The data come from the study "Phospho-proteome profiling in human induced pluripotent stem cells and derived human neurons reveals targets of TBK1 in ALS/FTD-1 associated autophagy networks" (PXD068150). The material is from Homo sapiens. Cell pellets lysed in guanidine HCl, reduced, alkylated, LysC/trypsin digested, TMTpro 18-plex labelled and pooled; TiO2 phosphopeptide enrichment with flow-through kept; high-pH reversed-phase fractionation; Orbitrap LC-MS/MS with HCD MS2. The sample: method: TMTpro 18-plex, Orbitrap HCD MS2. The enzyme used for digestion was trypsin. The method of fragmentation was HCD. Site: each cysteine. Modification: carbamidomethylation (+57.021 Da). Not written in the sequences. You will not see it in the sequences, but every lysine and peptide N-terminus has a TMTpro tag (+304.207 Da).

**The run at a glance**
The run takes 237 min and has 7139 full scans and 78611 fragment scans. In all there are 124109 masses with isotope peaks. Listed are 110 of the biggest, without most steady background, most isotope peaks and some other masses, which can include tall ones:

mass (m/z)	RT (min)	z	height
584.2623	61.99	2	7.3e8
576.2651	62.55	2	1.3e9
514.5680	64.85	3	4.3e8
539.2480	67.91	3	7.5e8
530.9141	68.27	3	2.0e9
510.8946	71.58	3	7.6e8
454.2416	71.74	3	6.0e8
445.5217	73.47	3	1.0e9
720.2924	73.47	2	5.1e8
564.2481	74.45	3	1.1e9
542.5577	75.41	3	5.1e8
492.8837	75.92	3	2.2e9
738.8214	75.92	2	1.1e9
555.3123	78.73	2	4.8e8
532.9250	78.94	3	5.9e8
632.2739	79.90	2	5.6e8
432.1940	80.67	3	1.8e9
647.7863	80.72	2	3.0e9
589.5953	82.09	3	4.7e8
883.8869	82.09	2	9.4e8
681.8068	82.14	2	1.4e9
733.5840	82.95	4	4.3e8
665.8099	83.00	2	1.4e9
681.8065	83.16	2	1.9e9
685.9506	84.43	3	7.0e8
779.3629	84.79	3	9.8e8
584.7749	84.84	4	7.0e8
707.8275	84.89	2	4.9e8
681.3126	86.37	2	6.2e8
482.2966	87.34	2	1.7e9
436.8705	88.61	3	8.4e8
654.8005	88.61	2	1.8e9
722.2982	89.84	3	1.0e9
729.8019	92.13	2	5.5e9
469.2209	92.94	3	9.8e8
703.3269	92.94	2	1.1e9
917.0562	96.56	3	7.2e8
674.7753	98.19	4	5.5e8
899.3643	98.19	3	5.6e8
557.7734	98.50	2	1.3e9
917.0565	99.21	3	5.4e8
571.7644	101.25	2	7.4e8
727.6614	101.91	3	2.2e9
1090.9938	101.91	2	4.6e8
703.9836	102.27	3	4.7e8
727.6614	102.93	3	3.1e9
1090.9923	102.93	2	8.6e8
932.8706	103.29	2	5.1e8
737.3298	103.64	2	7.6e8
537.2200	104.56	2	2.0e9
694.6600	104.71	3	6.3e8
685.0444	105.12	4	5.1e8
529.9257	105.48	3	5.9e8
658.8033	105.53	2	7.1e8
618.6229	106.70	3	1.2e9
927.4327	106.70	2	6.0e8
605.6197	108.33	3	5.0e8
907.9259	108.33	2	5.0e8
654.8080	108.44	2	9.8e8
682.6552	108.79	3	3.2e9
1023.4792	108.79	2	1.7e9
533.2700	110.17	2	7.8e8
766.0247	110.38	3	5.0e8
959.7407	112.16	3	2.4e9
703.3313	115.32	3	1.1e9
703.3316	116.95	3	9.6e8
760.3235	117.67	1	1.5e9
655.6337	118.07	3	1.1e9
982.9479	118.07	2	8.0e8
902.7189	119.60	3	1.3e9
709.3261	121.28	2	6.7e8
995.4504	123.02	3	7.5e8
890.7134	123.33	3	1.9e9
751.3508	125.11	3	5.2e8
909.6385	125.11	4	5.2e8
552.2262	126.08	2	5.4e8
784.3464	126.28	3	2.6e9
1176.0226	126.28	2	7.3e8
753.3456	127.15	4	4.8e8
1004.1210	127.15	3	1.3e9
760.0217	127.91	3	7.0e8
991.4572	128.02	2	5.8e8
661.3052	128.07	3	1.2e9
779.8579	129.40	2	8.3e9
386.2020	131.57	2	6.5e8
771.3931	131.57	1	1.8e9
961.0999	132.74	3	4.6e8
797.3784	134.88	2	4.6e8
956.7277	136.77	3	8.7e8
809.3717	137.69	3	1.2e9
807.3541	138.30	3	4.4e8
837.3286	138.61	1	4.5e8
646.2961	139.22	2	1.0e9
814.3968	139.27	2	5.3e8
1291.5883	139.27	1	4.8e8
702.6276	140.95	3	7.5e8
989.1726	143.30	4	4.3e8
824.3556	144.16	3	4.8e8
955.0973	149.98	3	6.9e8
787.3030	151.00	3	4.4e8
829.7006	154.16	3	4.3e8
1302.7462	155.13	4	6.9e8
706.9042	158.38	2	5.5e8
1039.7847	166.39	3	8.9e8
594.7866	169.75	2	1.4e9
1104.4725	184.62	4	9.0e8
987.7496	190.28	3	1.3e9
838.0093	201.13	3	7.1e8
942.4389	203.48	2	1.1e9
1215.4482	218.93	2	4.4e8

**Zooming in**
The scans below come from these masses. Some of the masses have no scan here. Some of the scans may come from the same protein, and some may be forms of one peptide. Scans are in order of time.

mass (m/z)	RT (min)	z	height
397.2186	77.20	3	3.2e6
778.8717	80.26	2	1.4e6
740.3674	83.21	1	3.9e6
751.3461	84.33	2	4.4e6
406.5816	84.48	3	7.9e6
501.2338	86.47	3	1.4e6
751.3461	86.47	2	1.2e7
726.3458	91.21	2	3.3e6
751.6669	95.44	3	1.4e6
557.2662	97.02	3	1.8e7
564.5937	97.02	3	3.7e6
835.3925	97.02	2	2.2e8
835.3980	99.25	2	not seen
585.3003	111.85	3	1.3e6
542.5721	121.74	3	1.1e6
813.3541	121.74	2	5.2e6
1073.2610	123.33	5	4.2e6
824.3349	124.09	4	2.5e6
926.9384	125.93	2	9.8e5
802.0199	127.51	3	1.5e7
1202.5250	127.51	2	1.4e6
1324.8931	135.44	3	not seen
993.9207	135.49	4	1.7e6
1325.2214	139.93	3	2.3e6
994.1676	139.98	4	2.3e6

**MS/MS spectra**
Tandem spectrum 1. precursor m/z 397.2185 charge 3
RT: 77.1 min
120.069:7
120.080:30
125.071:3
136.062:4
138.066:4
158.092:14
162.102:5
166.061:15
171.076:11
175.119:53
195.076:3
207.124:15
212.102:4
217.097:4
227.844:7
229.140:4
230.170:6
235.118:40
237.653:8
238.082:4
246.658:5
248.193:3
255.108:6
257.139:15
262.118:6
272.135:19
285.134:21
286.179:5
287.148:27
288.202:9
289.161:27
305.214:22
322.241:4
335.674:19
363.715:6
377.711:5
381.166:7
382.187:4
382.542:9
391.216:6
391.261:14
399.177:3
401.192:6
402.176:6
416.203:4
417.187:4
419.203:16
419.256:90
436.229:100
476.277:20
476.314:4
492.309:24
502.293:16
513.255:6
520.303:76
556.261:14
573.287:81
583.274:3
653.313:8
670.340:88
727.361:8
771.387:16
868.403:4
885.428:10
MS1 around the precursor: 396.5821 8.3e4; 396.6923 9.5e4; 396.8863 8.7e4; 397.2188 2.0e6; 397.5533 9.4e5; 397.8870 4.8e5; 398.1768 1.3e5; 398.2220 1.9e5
ID: NTPHFNR
Confidence in the match: 0.99
Next best: n/a
From: Ribosomal RNA processing protein 1 homolog B (RRP1B, Q14684)
Fragment assignments: 120.080 -> imm. F; 158.092 -> y1-NH3; 175.119 -> y1; 207.124 -> int(PH-CO); 235.118 -> int(PH); 257.139 -> int(HF-CO); 262.118 -> int(FN); 272.135 -> y2-NH3; 285.134 -> int(HF); 287.148 -> y4 2+; 289.161 -> y2; 305.214 -> tag ion; 335.674 -> y5 2+; 377.711 -> b4 2+; 382.187 -> int(PHF); 391.216 -> p-H2O 3+; 391.261 -> a1; 399.177 -> int(HFN); 419.203 -> y3-NH3; 419.256 -> b1; 436.229 -> y3; 492.309 -> a2; 502.293 -> b2-H2O; 520.303 -> b2; 556.261 -> y4-NH3; 573.287 -> y4; 653.313 -> y5-NH3; 670.340 -> y5; 771.387 -> y6

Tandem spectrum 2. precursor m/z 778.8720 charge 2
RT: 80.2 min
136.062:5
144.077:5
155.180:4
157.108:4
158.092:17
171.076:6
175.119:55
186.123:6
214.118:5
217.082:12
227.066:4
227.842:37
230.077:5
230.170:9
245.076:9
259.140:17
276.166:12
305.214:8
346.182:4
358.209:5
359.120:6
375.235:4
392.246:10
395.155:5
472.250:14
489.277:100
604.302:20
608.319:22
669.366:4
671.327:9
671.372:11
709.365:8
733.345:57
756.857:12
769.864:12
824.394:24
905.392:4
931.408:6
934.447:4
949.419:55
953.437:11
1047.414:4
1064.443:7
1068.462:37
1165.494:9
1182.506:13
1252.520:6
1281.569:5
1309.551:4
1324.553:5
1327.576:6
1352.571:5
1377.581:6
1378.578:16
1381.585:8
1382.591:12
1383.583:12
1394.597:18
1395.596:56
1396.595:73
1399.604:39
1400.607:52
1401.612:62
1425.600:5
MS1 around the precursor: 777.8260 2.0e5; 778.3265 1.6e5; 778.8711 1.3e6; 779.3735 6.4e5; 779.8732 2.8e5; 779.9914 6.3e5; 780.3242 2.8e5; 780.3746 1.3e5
ID: STDTDEDNVTR
Confidence in the match: 0.99
Next best: n/a
From: Calcium-binding tyrosine phosphorylation-regulated protein (CABYR, O75952)
Fragment assignments: 157.108 -> y1-H2O; 158.092 -> y1-NH3; 175.119 -> y1; 186.123 -> int(NV-CO); 214.118 -> int(NV); 217.082 -> int(TD); 227.066 -> int(DE-H2O); 230.077 -> int(DN); 245.076 -> int(DE); 259.140 -> y2-NH3; 276.166 -> y2; 305.214 -> tag ion; 358.209 -> y3-NH3; 359.120 -> int(EDN); 375.235 -> y3; 392.246 -> b1; 472.250 -> y4-NH3; 489.277 -> y4; 604.302 -> y5; 608.319 -> b3; 709.365 -> b4; 733.345 -> y6; 769.864 -> p-H2O 2+; 824.394 -> b5; 931.408 -> y8-H2O; 949.419 -> y8; 953.437 -> b6; 1047.414 -> y9-NH3; 1064.443 -> y9; 1068.462 -> b7; 1165.494 -> y10; 1182.506 -> b8; 1281.569 -> b9

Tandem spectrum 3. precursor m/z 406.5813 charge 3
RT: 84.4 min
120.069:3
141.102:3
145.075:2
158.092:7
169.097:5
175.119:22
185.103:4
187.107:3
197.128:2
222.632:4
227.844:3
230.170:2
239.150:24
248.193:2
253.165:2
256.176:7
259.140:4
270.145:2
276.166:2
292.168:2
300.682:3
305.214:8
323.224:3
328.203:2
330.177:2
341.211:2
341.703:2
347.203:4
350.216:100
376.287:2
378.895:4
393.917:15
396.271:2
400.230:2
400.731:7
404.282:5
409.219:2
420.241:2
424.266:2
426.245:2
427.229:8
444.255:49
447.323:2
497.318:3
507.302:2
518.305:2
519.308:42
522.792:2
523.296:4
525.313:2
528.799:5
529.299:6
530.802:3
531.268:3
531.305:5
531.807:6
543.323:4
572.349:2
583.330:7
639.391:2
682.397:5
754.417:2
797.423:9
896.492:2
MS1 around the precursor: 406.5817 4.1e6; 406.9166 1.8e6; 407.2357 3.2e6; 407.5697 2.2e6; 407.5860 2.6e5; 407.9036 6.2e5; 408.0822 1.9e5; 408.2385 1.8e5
ID: VDVRPATR
Confidence in the match: 0.99
Next best: n/a
From: Cleavage and polyadenylation specificity factor subunit 7 (CPSF7, Q8N684)
Fragment assignments: 141.102 -> int(PA-CO); 158.092 -> y1-NH3; 169.097 -> int(PA); 175.119 -> y1; 222.632 -> y4 2+; 256.176 -> int(VR); 259.140 -> y2-NH3; 270.145 -> int(PAT); 276.166 -> y2; 292.168 -> y5-NH3 2+; 300.682 -> y5 2+; 305.214 -> tag ion; 330.177 -> y3-NH3; 341.211 -> y6-H2O 2+; 341.703 -> y6-NH3 2+; 347.203 -> y3; 350.216 -> y6 2+; 376.287 -> a1; 404.282 -> b1; 424.266 -> int(VRPA); 426.245 -> y4-H2O; 427.229 -> y4-NH3; 444.255 -> y4; 519.308 -> b2; 583.330 -> y5-NH3; 682.397 -> y6-NH3; 797.423 -> y7-NH3

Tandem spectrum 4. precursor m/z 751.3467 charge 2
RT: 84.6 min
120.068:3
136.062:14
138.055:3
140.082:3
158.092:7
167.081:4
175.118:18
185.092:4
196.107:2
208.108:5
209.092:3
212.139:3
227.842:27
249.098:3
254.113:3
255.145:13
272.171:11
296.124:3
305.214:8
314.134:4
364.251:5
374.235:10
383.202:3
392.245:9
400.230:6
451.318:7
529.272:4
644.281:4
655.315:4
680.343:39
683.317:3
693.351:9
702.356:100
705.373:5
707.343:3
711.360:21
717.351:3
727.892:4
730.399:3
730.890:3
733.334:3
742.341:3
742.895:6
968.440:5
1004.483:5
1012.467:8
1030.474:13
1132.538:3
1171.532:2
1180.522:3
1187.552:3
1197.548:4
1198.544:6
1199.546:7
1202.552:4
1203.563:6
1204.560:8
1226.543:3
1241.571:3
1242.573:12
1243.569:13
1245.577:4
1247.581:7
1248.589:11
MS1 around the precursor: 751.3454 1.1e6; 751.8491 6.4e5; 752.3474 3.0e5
ID: S[Phospho]PSETSEQPR
Confidence in the match: 0.70
Next best: SPSETS[Phospho]EQPR - 0.15; SPS[Phospho]ETSEQPR - 0.05; SPSET[Phospho]SEQPR - 0.05
From: Phosphatidylinositol 4-phosphate 5-kinase type-1 gamma (PIP5K1C, O60331)
Fragment assignments, taking the likeliest candidate: 158.092 -> y1-NH3; 175.118 -> y1; 255.145 -> y2-NH3; 272.171 -> y2; 296.124 -> int(PSE-H2O); 305.214 -> tag ion; 314.134 -> int(PSE); 383.202 -> y3-NH3; 400.230 -> y3; 529.272 -> y4; 702.356 -> p-H3PO4 2+; 717.351 -> y6; 742.341 -> p-H2O 2+; 1004.483 -> b7-H3PO4; 1012.467 -> y9-H2O; 1030.474 -> y9; 1132.538 -> b8-H3PO4

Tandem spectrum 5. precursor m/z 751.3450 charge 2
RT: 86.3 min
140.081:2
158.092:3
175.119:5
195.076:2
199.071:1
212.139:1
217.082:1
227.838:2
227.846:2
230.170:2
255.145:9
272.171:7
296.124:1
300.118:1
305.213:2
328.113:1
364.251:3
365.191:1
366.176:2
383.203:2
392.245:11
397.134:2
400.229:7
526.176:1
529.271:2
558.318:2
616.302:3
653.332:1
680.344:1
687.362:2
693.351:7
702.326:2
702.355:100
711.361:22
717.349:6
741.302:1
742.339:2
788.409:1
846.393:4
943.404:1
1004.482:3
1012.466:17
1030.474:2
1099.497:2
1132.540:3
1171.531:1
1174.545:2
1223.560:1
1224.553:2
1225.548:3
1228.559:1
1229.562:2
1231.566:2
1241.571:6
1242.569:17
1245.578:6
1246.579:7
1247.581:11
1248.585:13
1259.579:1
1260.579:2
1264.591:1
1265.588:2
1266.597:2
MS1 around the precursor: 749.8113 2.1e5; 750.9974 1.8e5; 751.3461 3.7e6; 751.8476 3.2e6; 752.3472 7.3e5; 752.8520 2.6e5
ID: SPS[Phospho]ETSEQPR
Confidence in the match: 0.90
Next best: S[Phospho]PSETSEQPR - 0.10
From: Phosphatidylinositol 4-phosphate 5-kinase type-1 gamma (PIP5K1C, O60331)
Fragment assignments, taking the likeliest candidate: 158.092 -> y1-NH3; 175.119 -> y1; 199.071 -> int(SE-H2O); 217.082 -> int(SE); 255.145 -> y2-NH3; 272.171 -> y2; 305.213 -> tag ion; 364.251 -> a1; 383.203 -> y3-NH3; 392.245 -> b1; 400.229 -> y3; 529.271 -> y4; 558.318 -> b3-H3PO4; 616.302 -> y5; 687.362 -> b4-H3PO4; 702.355 -> p-H3PO4 2+; 717.349 -> y6; 742.339 -> p-H2O 2+; 788.409 -> b5-H3PO4; 846.393 -> y7; 1004.482 -> b7-H3PO4; 1012.466 -> y9-H3PO4; 1132.540 -> b8-H3PO4

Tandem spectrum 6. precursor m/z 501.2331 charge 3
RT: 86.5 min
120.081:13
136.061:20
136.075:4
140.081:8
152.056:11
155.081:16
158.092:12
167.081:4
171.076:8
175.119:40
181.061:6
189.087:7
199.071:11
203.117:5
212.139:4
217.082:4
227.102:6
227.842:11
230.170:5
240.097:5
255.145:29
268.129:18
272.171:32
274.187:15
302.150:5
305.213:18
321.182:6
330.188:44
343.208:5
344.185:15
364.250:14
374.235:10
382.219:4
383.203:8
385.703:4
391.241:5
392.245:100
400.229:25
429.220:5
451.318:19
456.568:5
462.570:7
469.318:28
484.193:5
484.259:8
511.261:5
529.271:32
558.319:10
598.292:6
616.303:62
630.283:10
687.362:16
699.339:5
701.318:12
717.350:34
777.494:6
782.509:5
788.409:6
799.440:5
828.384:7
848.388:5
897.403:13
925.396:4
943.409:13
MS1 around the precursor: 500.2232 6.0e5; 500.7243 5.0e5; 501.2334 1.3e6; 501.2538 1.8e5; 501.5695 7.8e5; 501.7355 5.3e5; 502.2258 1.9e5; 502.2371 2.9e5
Same neutral mass as scan 5, in a different charge state and at about the same time. Recurring here: that scan's b1, y1, y2, y3, y4, y5 and y6.
ID: SPS[Phospho]ETSEQPR
Confidence in the match: 0.95
Next best: n/a
From: Phosphatidylinositol 4-phosphate 5-kinase type-1 gamma (PIP5K1C, O60331)
Fragment assignments: 158.092 -> y1-NH3; 171.076 -> int(TS-H2O); 175.119 -> y1; 189.087 -> int(TS); 199.071 -> int(SE-H2O); 217.082 -> int(SE); 255.145 -> y2-NH3; 272.171 -> y2; 305.213 -> tag ion; 364.250 -> a1; 382.219 -> y3-H2O; 383.203 -> y3-NH3; 392.245 -> b1; 400.229 -> y3; 511.261 -> y4-H2O; 529.271 -> y4; 558.319 -> b3-H3PO4; 598.292 -> y5-H2O; 616.303 -> y5; 687.362 -> b4-H3PO4; 699.339 -> y6-H2O; 717.350 -> y6; 788.409 -> b5-H3PO4; 828.384 -> y7-H2O

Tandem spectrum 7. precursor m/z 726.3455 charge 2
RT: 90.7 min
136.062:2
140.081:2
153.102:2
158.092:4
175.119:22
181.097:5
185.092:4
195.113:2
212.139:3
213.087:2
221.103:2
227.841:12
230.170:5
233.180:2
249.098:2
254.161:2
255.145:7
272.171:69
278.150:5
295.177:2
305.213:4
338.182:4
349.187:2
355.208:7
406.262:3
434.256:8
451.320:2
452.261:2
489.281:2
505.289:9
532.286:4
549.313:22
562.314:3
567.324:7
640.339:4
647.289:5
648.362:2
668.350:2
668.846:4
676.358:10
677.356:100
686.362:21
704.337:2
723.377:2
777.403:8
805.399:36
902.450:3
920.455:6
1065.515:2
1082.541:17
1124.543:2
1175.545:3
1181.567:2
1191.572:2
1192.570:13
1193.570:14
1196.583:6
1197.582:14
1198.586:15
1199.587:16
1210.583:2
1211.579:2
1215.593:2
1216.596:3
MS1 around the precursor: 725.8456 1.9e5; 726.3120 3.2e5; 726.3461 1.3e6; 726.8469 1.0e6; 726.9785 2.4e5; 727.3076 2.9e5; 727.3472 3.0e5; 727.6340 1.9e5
ID: EAGNEPPT[Phospho]PR
Confidence in the match: 0.99
Next best: n/a
From: F-box/LRR-repeat protein 19 (FBXL19, Q6PCT2)
Fragment assignments: 158.092 -> y1-NH3; 175.119 -> y1; 195.113 -> int(PP); 254.161 -> y2-H2O; 255.145 -> y2-NH3; 272.171 -> y2; 305.213 -> tag ion; 355.208 -> y3-H3PO4; 406.262 -> a1; 434.256 -> b1; 452.261 -> y4-H3PO4; 505.289 -> b2; 549.313 -> y5-H3PO4; 562.314 -> b3; 647.289 -> y5; 648.362 -> a4; 676.358 -> b4; 677.356 -> p-H3PO4 2+; 777.403 -> a5; 805.399 -> b5; 902.450 -> b6; 920.455 -> y9-H3PO4; 1082.541 -> b8-H3PO4

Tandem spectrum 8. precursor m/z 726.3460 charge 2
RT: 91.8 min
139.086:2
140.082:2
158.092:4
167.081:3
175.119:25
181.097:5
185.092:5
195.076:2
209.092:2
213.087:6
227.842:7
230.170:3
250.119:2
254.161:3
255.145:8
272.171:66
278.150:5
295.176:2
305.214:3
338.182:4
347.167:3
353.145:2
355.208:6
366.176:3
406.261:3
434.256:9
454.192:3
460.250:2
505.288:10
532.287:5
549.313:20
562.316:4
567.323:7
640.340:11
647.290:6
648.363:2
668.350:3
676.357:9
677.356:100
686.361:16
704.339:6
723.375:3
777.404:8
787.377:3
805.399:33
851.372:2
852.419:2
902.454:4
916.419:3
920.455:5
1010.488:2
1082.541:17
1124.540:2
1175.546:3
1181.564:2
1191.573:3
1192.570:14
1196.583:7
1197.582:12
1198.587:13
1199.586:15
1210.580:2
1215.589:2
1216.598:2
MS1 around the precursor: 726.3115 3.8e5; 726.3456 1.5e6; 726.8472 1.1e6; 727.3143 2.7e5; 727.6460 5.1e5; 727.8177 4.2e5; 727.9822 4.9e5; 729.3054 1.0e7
The same precursor as scan 7. Recurring here: that scan's b2, b3, b4, b5, b6, y1, y2 and y5.
ID: EAGNEPPT[Phospho]PR
Confidence in the match: 0.99
Next best: n/a
From: F-box/LRR-repeat protein 19 (FBXL19, Q6PCT2)
Fragment assignments: 158.092 -> y1-NH3; 175.119 -> y1; 254.161 -> y2-H2O; 255.145 -> y2-NH3; 272.171 -> y2; 305.214 -> tag ion; 355.208 -> y3-H3PO4; 406.261 -> a1; 434.256 -> b1; 505.288 -> b2; 549.313 -> y5-H3PO4; 562.316 -> b3; 647.290 -> y5; 648.363 -> a4; 676.357 -> b4; 677.356 -> p-H3PO4 2+; 777.404 -> a5; 805.399 -> b5; 902.454 -> b6; 920.455 -> y9-H3PO4; 1082.541 -> b8-H3PO4

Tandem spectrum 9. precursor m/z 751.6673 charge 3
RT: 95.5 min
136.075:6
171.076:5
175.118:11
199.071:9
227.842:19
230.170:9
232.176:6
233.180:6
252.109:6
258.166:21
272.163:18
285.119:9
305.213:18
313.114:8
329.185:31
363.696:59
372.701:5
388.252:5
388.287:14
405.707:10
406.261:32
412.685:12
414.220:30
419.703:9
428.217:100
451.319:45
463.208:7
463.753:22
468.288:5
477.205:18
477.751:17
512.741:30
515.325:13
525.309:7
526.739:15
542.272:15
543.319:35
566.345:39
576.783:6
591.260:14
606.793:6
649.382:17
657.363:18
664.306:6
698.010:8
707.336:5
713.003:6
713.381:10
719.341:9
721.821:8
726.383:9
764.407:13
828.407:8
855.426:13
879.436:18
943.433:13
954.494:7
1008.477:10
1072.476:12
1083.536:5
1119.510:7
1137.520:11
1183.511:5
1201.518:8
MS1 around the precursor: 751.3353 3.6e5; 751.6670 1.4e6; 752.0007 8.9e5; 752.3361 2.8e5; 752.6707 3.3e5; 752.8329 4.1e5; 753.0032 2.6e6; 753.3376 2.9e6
ID: THNS[Phospho]EVEEDDM[Oxidation]DK
Confidence in the match: 0.99
Next best: n/a
From: Protein jagged-1 (JAG1, P78504)
Fragment assignments: 252.109 -> int(HN); 272.163 -> b2 2+; 305.213 -> tag ion; 329.185 -> b3 2+; 363.696 -> b4-H3PO4 2+; 406.261 -> b1; 412.685 -> b4 2+; 428.217 -> b5-H3PO4 2+; 451.319 -> y1; 477.205 -> b5 2+; 477.751 -> b6-H3PO4 2+; 515.325 -> a2; 525.309 -> b2-H2O; 526.739 -> b6 2+; 542.272 -> b7-H3PO4 2+; 543.319 -> b2; 566.345 -> y2; 591.260 -> b7 2+; 606.793 -> b8-H3PO4 2+; 649.382 -> y3-CH4SO; 657.363 -> b3; 664.306 -> b9-H3PO4 2+; 713.381 -> y3; 721.821 -> b10-H3PO4 2+; 726.383 -> b4-H3PO4; 764.407 -> y4-CH4SO; 828.407 -> y4; 855.426 -> b5-H3PO4; 879.436 -> y5-CH4SO; 943.433 -> y5; 954.494 -> b6-H3PO4; 1008.477 -> y6-CH4SO; 1072.476 -> y6; 1083.536 -> b7-H3PO4; 1137.520 -> y7-CH4SO; 1183.511 -> y7-H2O; 1201.518 -> y7

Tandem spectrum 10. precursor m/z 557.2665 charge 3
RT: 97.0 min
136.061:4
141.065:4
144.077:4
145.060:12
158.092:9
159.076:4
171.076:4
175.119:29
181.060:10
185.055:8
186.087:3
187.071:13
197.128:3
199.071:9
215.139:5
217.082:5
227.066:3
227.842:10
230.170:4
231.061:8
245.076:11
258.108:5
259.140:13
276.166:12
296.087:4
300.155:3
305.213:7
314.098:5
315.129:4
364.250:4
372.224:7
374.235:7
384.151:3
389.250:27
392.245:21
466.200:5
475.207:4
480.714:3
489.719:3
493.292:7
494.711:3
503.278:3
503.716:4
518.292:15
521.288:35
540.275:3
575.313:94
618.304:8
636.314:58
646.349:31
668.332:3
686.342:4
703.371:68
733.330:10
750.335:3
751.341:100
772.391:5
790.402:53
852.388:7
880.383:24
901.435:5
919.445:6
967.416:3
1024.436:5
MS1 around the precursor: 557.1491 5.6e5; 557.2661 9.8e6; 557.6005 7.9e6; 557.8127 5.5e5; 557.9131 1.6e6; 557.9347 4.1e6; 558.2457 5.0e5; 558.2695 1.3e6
ID: SEDDESGAGELTR
Confidence in the match: 0.99
Next best: n/a
From: DNA replication licensing factor MCM7 (MCM7, P33993)
Fragment assignments: 145.060 -> int(SG); 158.092 -> y1-NH3; 159.076 -> int(GE-CO); 175.119 -> y1; 186.087 -> int(GAG); 187.071 -> int(GE); 197.128 -> int(LT-H2O); 199.071 -> int(ES-H2O); 215.139 -> int(LT); 217.082 -> int(ES); 227.066 -> int(ED-H2O); 231.061 -> int(DD); 245.076 -> int(ED); 258.108 -> int(AGE); 259.140 -> y2-NH3; 276.166 -> y2; 300.155 -> int(GEL); 305.213 -> tag ion; 315.129 -> int(GAGE); 364.250 -> a1; 372.224 -> y3-NH3; 389.250 -> y3; 392.245 -> b1; 493.292 -> a2; 503.278 -> b2-H2O; 518.292 -> y4; 521.288 -> b2; 575.313 -> y5; 618.304 -> b3-H2O; 636.314 -> b3; 646.349 -> y6; 686.342 -> y7-NH3; 703.371 -> y7; 733.330 -> b4-H2O; 751.341 -> b4; 772.391 -> y8-H2O; 790.402 -> y8; 852.388 -> a5; 880.383 -> b5; 901.435 -> y9-H2O; 919.445 -> y9; 967.416 -> b6; 1024.436 -> b7

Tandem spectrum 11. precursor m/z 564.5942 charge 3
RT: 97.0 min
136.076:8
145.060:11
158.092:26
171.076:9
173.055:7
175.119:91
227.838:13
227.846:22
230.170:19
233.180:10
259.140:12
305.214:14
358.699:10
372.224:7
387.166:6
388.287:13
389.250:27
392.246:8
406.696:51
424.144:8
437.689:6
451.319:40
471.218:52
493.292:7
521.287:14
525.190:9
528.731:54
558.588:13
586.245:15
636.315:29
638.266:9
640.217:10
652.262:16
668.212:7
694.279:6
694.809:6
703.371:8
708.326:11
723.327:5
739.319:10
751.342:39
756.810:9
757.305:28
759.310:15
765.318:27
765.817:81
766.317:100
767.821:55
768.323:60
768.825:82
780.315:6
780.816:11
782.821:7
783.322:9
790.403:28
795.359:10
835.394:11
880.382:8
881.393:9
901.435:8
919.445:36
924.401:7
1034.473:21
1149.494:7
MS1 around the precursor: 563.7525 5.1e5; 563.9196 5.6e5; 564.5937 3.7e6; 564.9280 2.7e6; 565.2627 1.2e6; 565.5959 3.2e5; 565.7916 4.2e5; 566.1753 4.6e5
Relative to scan 10, this peptide measures about 21.98 Da heavier. Recurring here: scan 10's b1, b2, b3, b4, y1, y3, y7 and y8.
ID: SEDDESGAGELTR plus a sodium ion in place of a proton (+21.982 Da), site not determined
Confidence in the match: 0.90
Next best: n/a
From: DNA replication licensing factor MCM7 (MCM7, P33993)
Fragment assignments: 158.092 -> y1-NH3; 175.119 -> y1; 259.140 -> y2-NH3; 305.214 -> tag ion; 372.224 -> y3-NH3; 389.250 -> y3; 392.246 -> b1; 471.218 -> y9 2+; 493.292 -> a2; 521.287 -> b2; 528.731 -> y10 2+; 558.588 -> p-H2O 3+; 586.245 -> y11 2+; 636.315 -> b3; 703.371 -> y7; 751.342 -> b4; 790.403 -> y8; 924.401 -> y9-NH3

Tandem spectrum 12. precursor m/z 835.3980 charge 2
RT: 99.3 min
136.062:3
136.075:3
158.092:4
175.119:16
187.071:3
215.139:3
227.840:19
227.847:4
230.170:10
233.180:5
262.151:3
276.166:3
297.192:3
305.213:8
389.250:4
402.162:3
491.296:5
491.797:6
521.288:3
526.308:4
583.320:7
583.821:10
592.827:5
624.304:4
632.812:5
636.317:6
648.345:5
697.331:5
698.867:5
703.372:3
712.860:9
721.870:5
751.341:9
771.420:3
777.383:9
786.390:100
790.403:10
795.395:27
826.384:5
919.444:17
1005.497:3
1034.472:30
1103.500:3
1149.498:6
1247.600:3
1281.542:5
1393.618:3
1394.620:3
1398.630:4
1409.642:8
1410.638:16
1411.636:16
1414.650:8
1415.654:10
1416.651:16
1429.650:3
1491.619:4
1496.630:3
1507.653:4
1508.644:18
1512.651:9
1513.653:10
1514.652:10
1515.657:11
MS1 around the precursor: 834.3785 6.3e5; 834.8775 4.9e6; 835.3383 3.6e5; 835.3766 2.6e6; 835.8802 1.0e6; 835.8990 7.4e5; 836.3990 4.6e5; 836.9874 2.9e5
Same neutral mass as scan 10, at another charge, but 2 min later. Recurring here: that scan's b3, b4, y1, y2, y3, y7, y8 and y9.
ID: SEDDESGAGELTR
Confidence in the match: 0.99
Next best: n/a
From: DNA replication licensing factor MCM7 (MCM7, P33993)
Fragment assignments: 158.092 -> y1-NH3; 175.119 -> y1; 276.166 -> y2; 305.213 -> tag ion; 389.250 -> y3; 521.288 -> b2; 636.317 -> b3; 703.372 -> y7; 751.341 -> b4; 790.403 -> y8; 826.384 -> p-H2O 2+; 919.444 -> y9; 1034.472 -> y10; 1149.498 -> y11; 1281.542 -> b10; 1394.620 -> b11

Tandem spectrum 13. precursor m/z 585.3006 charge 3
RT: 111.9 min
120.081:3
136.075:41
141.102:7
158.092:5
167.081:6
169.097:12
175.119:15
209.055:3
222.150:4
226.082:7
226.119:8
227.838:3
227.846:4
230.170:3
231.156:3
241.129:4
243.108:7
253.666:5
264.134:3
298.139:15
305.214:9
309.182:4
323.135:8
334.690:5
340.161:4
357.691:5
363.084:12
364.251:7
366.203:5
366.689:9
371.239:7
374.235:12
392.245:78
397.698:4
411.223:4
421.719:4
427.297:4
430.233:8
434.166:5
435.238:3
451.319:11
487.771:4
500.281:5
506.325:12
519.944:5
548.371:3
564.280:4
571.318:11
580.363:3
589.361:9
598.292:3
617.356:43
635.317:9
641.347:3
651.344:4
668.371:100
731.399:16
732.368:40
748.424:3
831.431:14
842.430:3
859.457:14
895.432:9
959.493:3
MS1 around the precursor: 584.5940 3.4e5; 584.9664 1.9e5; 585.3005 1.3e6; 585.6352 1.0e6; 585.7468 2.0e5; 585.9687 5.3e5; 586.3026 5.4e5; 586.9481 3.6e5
ID: SPQNQYPAELM[Oxidation]R
Confidence in the match: 0.99
Next best: n/a
From: DNA replication licensing factor MCM7 (MCM7, P33993)
Fragment assignments: 136.075 -> imm. Y; 141.102 -> int(PA-CO); 158.092 -> y1-NH3; 169.097 -> int(PA); 175.119 -> y1; 226.119 -> int(PQ); 243.108 -> int(QN); 298.139 -> int(PAE); 305.214 -> tag ion; 334.690 -> y6-CH4SO 2+; 340.161 -> int(PQN); 364.251 -> a1; 366.689 -> y6 2+; 371.239 -> y3-CH4SO; 392.245 -> b1; 411.223 -> int(PAEL); 435.238 -> y3; 500.281 -> y4-CH4SO; 564.280 -> y4; 571.318 -> y5-CH4SO; 589.361 -> a3; 617.356 -> b3; 635.317 -> y5; 668.371 -> y6-CH4SO; 731.399 -> b4; 732.368 -> y6; 831.431 -> y7-CH4SO; 842.430 -> b5-NH3; 859.457 -> b5; 895.432 -> y7; 959.493 -> y8-CH4SO

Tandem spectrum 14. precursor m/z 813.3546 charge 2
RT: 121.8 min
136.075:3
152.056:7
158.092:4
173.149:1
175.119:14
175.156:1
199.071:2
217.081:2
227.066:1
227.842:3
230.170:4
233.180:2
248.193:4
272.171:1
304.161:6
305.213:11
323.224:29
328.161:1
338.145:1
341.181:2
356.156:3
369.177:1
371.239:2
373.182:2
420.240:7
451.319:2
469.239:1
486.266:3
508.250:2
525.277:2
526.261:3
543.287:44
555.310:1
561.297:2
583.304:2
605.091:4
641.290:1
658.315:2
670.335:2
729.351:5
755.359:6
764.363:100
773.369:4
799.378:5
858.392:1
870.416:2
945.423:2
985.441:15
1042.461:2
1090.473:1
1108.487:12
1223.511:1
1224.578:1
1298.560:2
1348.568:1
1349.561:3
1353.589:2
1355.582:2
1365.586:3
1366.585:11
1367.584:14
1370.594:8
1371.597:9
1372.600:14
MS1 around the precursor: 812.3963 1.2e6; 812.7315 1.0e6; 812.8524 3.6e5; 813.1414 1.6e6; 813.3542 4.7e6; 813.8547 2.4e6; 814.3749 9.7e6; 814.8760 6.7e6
ID: DYSEADGLS[Phospho]ER
Confidence in the match: 0.99
Next best: n/a
From: Band 4.1-like protein 1 (EPB41L1, Q9H4G0)
Fragment assignments: 136.075 -> imm. Y; 158.092 -> y1-NH3; 175.119 -> y1; 199.071 -> int(SE-H2O); 217.081 -> int(SE); 304.161 -> y2; 305.213 -> tag ion; 373.182 -> y3-H3PO4; 420.240 -> b1; 486.266 -> y4-H3PO4; 543.287 -> y5-H3PO4; 555.310 -> a2; 583.304 -> b2; 658.315 -> y6-H3PO4; 670.335 -> b3; 729.351 -> y7-H3PO4; 764.363 -> p-H3PO4 2+; 799.378 -> b4; 858.392 -> y8-H3PO4; 870.416 -> b5; 945.423 -> y9-H3PO4; 985.441 -> b6; 1042.461 -> b7; 1108.487 -> y10-H3PO4; 1224.578 -> b9-H3PO4

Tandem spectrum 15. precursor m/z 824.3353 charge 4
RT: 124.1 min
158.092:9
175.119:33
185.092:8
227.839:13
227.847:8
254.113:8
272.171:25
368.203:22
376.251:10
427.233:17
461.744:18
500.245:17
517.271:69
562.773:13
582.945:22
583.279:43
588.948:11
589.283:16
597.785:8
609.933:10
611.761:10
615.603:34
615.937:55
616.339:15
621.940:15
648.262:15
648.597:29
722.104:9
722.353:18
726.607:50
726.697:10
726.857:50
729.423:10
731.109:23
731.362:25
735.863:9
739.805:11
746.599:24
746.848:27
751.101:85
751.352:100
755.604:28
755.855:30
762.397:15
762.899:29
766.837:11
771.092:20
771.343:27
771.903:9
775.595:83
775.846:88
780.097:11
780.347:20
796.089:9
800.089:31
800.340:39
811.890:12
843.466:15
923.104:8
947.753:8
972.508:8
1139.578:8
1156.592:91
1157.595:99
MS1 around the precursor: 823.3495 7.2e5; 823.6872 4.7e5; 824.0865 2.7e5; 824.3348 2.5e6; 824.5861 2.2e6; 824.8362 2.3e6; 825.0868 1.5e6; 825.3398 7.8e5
ID: AHS[Phospho]RDS[Phospho]SDS[Phospho]ADGRAT[Phospho]PSENLVPSSAR
Confidence in the match: 0.45
Next best: AHS[Phospho]RDSS[Phospho]DS[Phospho]ADGRAT[Phospho]PSENLVPSSAR - 0.35; AHS[Phospho]RDS[Phospho]S[Phospho]DSADGRAT[Phospho]PSENLVPSSAR - 0.05
From: Cleavage and polyadenylation specificity factor subunit 7 (CPSF7, Q8N684)
Fragment assignments, taking the likeliest candidate: 158.092 -> y1-NH3; 175.119 -> y1; 376.251 -> b1; 427.233 -> b5-H3PO4 2+; 500.245 -> y5-NH3; 517.271 -> y5; 611.761 -> b8-H3PO4 2+; 616.339 -> y6; 729.423 -> y7; 762.397 -> y15-H3PO4 2+; 843.466 -> y8; 972.508 -> y9; 1156.592 -> y11; 1157.595 -> y11 iso1

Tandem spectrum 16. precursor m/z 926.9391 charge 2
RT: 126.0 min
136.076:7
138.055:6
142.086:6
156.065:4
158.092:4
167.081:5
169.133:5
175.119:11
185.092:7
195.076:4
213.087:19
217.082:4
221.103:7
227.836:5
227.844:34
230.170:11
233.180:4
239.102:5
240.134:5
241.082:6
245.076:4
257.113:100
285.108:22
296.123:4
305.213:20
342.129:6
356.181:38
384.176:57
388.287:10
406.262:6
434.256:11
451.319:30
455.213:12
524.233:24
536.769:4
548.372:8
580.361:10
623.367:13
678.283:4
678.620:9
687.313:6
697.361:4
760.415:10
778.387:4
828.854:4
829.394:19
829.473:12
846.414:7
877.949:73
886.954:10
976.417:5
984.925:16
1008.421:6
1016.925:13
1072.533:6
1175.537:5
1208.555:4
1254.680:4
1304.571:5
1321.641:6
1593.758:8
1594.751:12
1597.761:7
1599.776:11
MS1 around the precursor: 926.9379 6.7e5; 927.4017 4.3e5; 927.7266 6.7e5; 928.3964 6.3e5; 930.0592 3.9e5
ID: EDT[Phospho]VEGEEEK
Confidence in the match: 0.45
Next best: n/a
From: F-box/LRR-repeat protein 19 (FBXL19, Q6PCT2), if the peptide is right
Fragment assignments: 305.213 -> tag ion; 406.262 -> a1; 434.256 -> b1; 451.319 -> y1; 580.361 -> y2; 877.949 -> p-H3PO4 2+; 1175.537 -> b8-H3PO4; 1304.571 -> y8; 1321.641 -> y9-H3PO4

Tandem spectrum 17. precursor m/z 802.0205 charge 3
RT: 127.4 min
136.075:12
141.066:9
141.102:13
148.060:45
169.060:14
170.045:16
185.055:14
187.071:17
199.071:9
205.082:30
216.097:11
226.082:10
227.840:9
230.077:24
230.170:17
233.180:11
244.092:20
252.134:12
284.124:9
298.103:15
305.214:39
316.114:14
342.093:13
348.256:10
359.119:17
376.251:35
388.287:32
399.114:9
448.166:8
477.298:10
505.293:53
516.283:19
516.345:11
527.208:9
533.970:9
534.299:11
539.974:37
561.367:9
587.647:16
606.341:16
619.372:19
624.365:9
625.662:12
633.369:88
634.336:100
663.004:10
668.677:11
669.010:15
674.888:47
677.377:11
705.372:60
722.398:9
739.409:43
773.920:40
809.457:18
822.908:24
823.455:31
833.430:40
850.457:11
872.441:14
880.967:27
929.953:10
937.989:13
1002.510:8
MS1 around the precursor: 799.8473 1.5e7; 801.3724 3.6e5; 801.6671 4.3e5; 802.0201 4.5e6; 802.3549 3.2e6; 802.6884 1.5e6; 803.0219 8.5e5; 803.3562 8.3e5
ID: AEEAQKT[Phospho]ES[Phospho]VDNEGE
Confidence in the match: 0.99
Next best: n/a
From: High mobility group nucleosome-binding domain-containing protein 3 (HMGN3, Q15651)
Fragment assignments: 148.060 -> y1; 187.071 -> y2-H2O; 205.082 -> y2; 216.097 -> int(NE-CO); 226.082 -> int(NE-H2O); 230.077 -> int(DN); 244.092 -> int(NE); 305.214 -> tag ion; 316.114 -> y3-H2O; 348.256 -> a1; 359.119 -> int(DNE); 376.251 -> b1; 448.166 -> y4; 477.298 -> a2; 505.293 -> b2; 561.367 -> int(QK); 606.341 -> a3; 624.365 -> b6-H2O 2+; 633.369 -> b6 2+; 634.336 -> b3; 674.888 -> b7-H3PO4 2+; 677.377 -> a4; 705.372 -> b4; 739.409 -> b8-H3PO4 2+; 822.908 -> b9-H3PO4 2+; 833.430 -> b5; 872.441 -> b10-H3PO4 2+; 929.953 -> b11-H3PO4 2+

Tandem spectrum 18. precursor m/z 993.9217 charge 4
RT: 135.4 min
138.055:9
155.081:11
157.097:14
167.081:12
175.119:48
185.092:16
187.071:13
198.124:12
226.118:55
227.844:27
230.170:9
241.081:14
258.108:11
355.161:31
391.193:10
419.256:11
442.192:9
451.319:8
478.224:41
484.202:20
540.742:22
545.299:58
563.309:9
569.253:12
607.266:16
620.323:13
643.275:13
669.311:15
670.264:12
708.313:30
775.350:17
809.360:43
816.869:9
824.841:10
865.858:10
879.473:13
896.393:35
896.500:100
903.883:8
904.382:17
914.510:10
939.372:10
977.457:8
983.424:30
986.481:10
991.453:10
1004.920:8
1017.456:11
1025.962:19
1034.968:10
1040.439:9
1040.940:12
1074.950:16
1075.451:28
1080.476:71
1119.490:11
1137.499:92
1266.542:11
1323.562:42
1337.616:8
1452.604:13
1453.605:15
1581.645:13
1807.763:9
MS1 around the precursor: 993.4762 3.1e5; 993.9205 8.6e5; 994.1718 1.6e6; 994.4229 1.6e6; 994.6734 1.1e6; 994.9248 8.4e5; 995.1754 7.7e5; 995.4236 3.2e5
ID: NGS[Phospho]PSLGRDS[Phospho]PDTM[Oxidation]LASPQEEGEGPSSTTESSER
Confidence in the match: 0.70
Next best: NGS[Phospho]PS[Phospho]LGRDSPDTM[Oxidation]LASPQEEGEGPSSTTESSER - 0.25
From: Pleckstrin homology domain-containing family M member 2 (PLEKHM2, Q8IWE5)
Fragment assignments, taking the likeliest candidate: 155.081 -> int(GP); 157.097 -> int(PS-CO); 167.081 -> int(PS-H2O); 175.119 -> y1; 185.092 -> int(PS); 187.071 -> int(EG); 198.124 -> int(PQ-CO); 226.118 -> int(PQ); 258.108 -> int(QE); 355.161 -> int(PQE); 391.193 -> y3; 419.256 -> b1; 442.192 -> int(SPQE); 478.224 -> y4; 484.202 -> int(PQEE); 540.742 -> y10 2+; 545.299 -> b3-H3PO4; 569.253 -> y11 2+; 607.266 -> y5; 643.275 -> b3; 669.311 -> b10-H3PO4 2+; 670.264 -> int(PQEEGE); 708.313 -> y6; 775.350 -> b12-H3PO4 2+; 809.360 -> y7; 865.858 -> b13-H2O 2+; 896.393 -> y8; 903.883 -> y17 2+; 904.382 -> y17 2+ iso1; 939.372 -> b14-H2O 2+; 983.424 -> y9; 991.453 -> b16-H3PO4 2+; 1004.920 -> b15 2+; 1034.968 -> b17-H3PO4 2+; 1040.439 -> b16 2+; 1040.940 -> b16 2+ iso1; 1074.950 -> b17-H2O 2+; 1075.451 -> b17-NH3 2+; 1080.476 -> y10; 1119.490 -> y11-H2O; 1137.499 -> y11; 1266.542 -> y12; 1323.562 -> y13; 1337.616 -> b10-H3PO4; 1452.604 -> y14; 1453.605 -> y14 iso1; 1581.645 -> y15

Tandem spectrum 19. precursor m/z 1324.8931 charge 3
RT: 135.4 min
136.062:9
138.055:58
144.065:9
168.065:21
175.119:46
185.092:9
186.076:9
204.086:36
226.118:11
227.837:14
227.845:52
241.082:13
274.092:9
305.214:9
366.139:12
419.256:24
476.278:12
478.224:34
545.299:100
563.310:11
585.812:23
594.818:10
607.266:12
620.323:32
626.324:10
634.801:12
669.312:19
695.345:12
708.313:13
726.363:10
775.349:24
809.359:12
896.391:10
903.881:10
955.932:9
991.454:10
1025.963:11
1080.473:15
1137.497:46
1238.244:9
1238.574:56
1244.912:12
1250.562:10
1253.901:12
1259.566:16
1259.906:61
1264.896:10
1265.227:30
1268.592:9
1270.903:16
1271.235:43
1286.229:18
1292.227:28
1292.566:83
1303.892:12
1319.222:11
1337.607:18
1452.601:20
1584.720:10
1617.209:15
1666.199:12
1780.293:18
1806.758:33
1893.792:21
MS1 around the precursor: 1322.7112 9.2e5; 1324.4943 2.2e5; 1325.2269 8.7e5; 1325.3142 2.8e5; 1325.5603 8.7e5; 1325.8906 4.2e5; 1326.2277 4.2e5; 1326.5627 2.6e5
ID: NGS[Phospho]PSLGRDS[Phospho]PDTM[Oxidation]LASPQEEGEGPSSTTESSER
Confidence in the match: 0.55
Next best: NGSPS[Phospho]LGRDS[Phospho]PDTM[Oxidation]LASPQEEGEGPSSTTESSER - 0.45
From: Pleckstrin homology domain-containing family M member 2 (PLEKHM2, Q8IWE5)
Fragment assignments, taking the likeliest candidate: 175.119 -> y1; 185.092 -> int(PS); 226.118 -> int(PQ); 305.214 -> tag ion; 419.256 -> b1; 476.278 -> b2; 478.224 -> y4; 545.299 -> b3-H3PO4; 585.812 -> b9-H3PO4 2+; 607.266 -> y5; 626.324 -> int(PSLGRD); 634.801 -> b9 2+; 669.312 -> b10-H3PO4 2+; 708.313 -> y6; 775.349 -> b12-H3PO4 2+; 809.359 -> y7; 896.391 -> y8; 903.881 -> y17 2+; 955.932 -> b15-H3PO4 2+; 991.454 -> b16-H3PO4 2+; 1080.473 -> y10; 1137.497 -> y11; 1268.592 -> b9; 1292.227 -> p-H3PO4 3+; 1292.566 -> p-H3PO4 3+ iso1; 1319.222 -> p-NH3 3+; 1337.607 -> b10-H3PO4; 1452.601 -> y14; 1806.758 -> y17; 1893.792 -> y18

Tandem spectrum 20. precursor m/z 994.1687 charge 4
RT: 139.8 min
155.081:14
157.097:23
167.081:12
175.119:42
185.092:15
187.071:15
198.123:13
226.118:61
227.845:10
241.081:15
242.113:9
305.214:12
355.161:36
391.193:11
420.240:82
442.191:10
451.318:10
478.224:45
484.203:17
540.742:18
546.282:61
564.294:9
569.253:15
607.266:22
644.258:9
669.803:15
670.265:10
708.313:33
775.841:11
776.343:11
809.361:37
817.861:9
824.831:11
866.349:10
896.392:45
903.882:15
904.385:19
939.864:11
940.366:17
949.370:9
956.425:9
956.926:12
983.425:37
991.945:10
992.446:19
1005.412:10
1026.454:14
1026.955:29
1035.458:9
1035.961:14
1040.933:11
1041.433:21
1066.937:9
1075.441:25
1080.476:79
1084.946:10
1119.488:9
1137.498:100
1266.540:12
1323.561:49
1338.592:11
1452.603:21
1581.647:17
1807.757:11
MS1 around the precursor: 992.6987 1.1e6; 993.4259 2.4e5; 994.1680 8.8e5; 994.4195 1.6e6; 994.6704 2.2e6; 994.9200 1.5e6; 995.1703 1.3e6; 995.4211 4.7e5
ID: N[Deamidated]GS[Phospho]PS[Phospho]LGRDSPDTM[Oxidation]LASPQEEGEGPSSTTESSER
Confidence in the match: 0.90
Next best: n/a
From: Pleckstrin homology domain-containing family M member 2 (PLEKHM2, Q8IWE5)
Fragment assignments: 155.081 -> int(GP); 157.097 -> int(SP-CO); 167.081 -> int(SP-H2O); 175.119 -> y1; 185.092 -> int(SP); 187.071 -> int(EG); 198.123 -> int(PQ-CO); 226.118 -> int(PQ); 242.113 -> int(GPS); 305.214 -> tag ion; 355.161 -> int(PQE); 391.193 -> y3; 420.240 -> b1; 442.191 -> int(SPQE); 478.224 -> y4; 484.203 -> int(PQEE); 540.742 -> y10 2+; 546.282 -> b3-H3PO4; 569.253 -> y11 2+; 607.266 -> y5; 644.258 -> b3; 669.803 -> b10-H3PO4 2+; 670.265 -> int(PQEEGE); 708.313 -> y6; 775.841 -> b12-H3PO4 2+; 776.343 -> b12-H3PO4 2+ iso1; 809.361 -> y7; 824.831 -> b12 2+; 866.349 -> b13-H2O 2+; 896.392 -> y8; 903.882 -> y17 2+; 904.385 -> y17 2+ iso1; 939.864 -> b14-H2O 2+; 940.366 -> b14-NH3 2+; 956.425 -> b15-H3PO4 2+; 956.926 -> b15-H3PO4 2+ iso1; 983.425 -> y9; 991.945 -> b16-H3PO4 2+; 992.446 -> b16-H3PO4 2+ iso1; 1005.412 -> b15 2+; 1035.458 -> b17-H3PO4 2+; 1035.961 -> b17-H3PO4 2+ iso1; 1040.933 -> b16 2+; 1041.433 -> b16 2+ iso1; 1075.441 -> b17-H2O 2+; 1080.476 -> y10; 1119.488 -> y11-H2O; 1137.498 -> y11; 1266.540 -> y12; 1323.561 -> y13; 1338.592 -> b10-H3PO4; 1452.603 -> y14; 1581.647 -> y15

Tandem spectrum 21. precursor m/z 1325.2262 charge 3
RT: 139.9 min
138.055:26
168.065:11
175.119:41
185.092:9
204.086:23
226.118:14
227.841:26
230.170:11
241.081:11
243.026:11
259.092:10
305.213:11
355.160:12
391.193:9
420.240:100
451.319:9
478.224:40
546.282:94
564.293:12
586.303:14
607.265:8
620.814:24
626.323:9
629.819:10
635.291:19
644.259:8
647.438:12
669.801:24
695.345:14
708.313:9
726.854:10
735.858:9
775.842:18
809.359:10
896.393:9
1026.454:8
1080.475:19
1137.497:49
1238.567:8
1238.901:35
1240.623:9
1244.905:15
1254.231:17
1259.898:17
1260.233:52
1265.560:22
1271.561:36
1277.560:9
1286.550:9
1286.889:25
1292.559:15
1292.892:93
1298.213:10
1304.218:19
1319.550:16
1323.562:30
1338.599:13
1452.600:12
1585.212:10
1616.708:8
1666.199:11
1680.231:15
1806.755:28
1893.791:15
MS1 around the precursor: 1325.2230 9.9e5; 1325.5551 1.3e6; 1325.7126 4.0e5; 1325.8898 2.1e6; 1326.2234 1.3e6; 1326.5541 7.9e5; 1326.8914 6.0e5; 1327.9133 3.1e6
The same neutral mass as scan 20, in a different charge state and at about the same time. Recurring here: scan 20's y5, y6, y7, y8, y10, y11, y13 and y14.
ID: N[Deamidated]GS[Phospho]PS[Phospho]LGRDSPDTM[Oxidation]LASPQEEGEGPSSTTESSER
Confidence in the match: 0.90
Next best: n/a
From: Pleckstrin homology domain-containing family M member 2 (PLEKHM2, Q8IWE5)
Fragment assignments: 175.119 -> y1; 185.092 -> int(SP); 226.118 -> int(PQ); 241.081 -> int(EE-H2O); 259.092 -> int(EE); 305.213 -> tag ion; 355.160 -> int(PQE); 391.193 -> y3; 420.240 -> b1; 478.224 -> y4; 546.282 -> b3-H3PO4; 607.265 -> y5; 644.259 -> b3; 669.801 -> b10-H3PO4 2+; 708.313 -> y6; 775.842 -> b12-H3PO4 2+; 809.359 -> y7; 896.393 -> y8; 1080.475 -> y10; 1137.497 -> y11; 1292.559 -> p-H3PO4 3+; 1319.550 -> p-NH3 3+; 1323.562 -> y13; 1338.599 -> b10-H3PO4; 1452.600 -> y14; 1616.708 -> y31-H3PO4 2+; 1806.755 -> y17; 1893.791 -> y18

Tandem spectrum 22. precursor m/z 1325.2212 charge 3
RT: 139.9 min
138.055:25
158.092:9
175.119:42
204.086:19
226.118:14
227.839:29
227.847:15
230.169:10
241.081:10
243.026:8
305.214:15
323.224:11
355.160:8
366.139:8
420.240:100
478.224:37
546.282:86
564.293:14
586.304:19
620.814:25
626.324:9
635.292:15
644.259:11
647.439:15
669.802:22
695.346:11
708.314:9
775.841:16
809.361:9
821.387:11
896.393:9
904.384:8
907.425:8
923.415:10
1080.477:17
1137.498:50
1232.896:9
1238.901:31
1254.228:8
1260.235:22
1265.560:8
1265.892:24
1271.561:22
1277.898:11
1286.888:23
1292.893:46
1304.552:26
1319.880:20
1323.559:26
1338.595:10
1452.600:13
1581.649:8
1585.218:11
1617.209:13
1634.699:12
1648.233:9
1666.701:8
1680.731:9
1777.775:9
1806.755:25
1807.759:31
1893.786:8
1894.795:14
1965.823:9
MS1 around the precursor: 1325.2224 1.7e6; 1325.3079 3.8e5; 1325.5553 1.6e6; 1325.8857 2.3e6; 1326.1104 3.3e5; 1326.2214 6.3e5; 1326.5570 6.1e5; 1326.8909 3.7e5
The same neutral mass as scan 20, at another charge and at about the same time. Recurring here: scan 20's y6, y7, y8, y10, y11, y13, y14 and y15.
ID: N[Deamidated]GS[Phospho]PS[Phospho]LGRDSPDTM[Oxidation]LASPQEEGEGPSSTTESSER
Confidence in the match: 0.90
Next best: n/a
From: Pleckstrin homology domain-containing family M member 2 (PLEKHM2, Q8IWE5)
Fragment assignments: 158.092 -> y1-NH3; 175.119 -> y1; 226.118 -> int(PQ); 305.214 -> tag ion; 355.160 -> int(PQE); 420.240 -> b1; 478.224 -> y4; 546.282 -> b3-H3PO4; 644.259 -> b3; 669.802 -> b10-H3PO4 2+; 708.314 -> y6; 775.841 -> b12-H3PO4 2+; 809.361 -> y7; 896.393 -> y8; 923.415 -> b6-H3PO4; 1080.477 -> y10; 1137.498 -> y11; 1304.552 -> y25-NH3 2+; 1323.559 -> y13; 1338.595 -> b10-H3PO4; 1452.600 -> y14; 1581.649 -> y15; 1806.755 -> y17; 1807.759 -> y17 iso1; 1893.786 -> y18; 1894.795 -> y18 iso1

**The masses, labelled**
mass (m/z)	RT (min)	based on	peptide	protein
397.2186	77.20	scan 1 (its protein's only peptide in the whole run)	NTPHFNR	RRP1B (rests on one peptide)
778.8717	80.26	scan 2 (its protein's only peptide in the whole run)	STDTDEDNVTR	CABYR (rests on one peptide)
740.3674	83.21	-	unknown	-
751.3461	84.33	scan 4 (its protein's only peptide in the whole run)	S[Phospho]PSETSEQPR (site uncertain)	PIP5K1C (rests on one peptide)
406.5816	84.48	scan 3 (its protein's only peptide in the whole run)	VDVRPATR	CPSF7 (rests on one peptide)
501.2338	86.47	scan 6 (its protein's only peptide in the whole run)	SPS[Phospho]ETSEQPR	PIP5K1C (rests on one peptide)
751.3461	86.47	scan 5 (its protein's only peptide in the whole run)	SPS[Phospho]ETSEQPR (site uncertain)	PIP5K1C (rests on one peptide)
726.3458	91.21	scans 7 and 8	EAGNEPPT[Phospho]PR	FBXL19
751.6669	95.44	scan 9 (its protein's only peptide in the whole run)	THNS[Phospho]EVEEDDM[Oxidation]DK	JAG1 (rests on one peptide)
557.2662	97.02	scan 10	SEDDESGAGELTR	MCM7
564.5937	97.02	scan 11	SEDDESGAGELTR with a sodium ion in place of a proton (+21.982 Da) (unlocalised)	MCM7
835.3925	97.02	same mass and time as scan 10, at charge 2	SEDDESGAGELTR	MCM7
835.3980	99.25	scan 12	SEDDESGAGELTR	MCM7
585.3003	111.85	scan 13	SPQNQYPAELM[Oxidation]R	MCM7
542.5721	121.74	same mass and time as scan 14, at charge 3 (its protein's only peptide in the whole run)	DYSEADGLS[Phospho]ER	EPB41L1 (rests on one peptide)
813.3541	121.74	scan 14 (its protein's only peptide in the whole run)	DYSEADGLS[Phospho]ER	EPB41L1 (rests on one peptide)
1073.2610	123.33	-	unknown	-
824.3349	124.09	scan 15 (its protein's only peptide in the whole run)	AHS[Phospho]RDS[Phospho]SDS[Phospho]ADGRAT[Phospho]PSENLVPSSAR (site uncertain)	CPSF7 (rests on one peptide)
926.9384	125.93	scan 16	EDT[Phospho]VEGEEEK (only a guess)	FBXL19, if the peptide is right
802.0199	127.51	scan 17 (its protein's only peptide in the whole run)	AEEAQKT[Phospho]ES[Phospho]VDNEGE	HMGN3 (rests on one peptide)
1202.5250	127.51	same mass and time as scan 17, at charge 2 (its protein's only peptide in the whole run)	AEEAQKT[Phospho]ES[Phospho]VDNEGE	HMGN3 (rests on one peptide)
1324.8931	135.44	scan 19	NGS[Phospho]PSLGRDS[Phospho]PDTM[Oxidation]LASPQEEGEGPSSTTESSER (site uncertain)	PLEKHM2
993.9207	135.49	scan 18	NGS[Phospho]PSLGRDS[Phospho]PDTM[Oxidation]LASPQEEGEGPSSTTESSER (site uncertain)	PLEKHM2
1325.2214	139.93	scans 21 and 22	N[Deamidated]GS[Phospho]PS[Phospho]LGRDSPDTM[Oxidation]LASPQEEGEGPSSTTESSER	PLEKHM2
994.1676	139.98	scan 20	N[Deamidated]GS[Phospho]PS[Phospho]LGRDSPDTM[Oxidation]LASPQEEGEGPSSTTESSER	PLEKHM2

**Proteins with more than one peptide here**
- Scans 3 and 15: 2 peptides of Cleavage and polyadenylation specificity factor subunit 7 (CPSF7, Q8N684). These scans cover residues 155-162 and 189-214 of its 471 residues.
- Scans 10, 11, 12 and 13: 2 peptides of DNA replication licensing factor MCM7 (MCM7, P33993). These scans cover residues 121-132 and 309-321 of its 719 residues.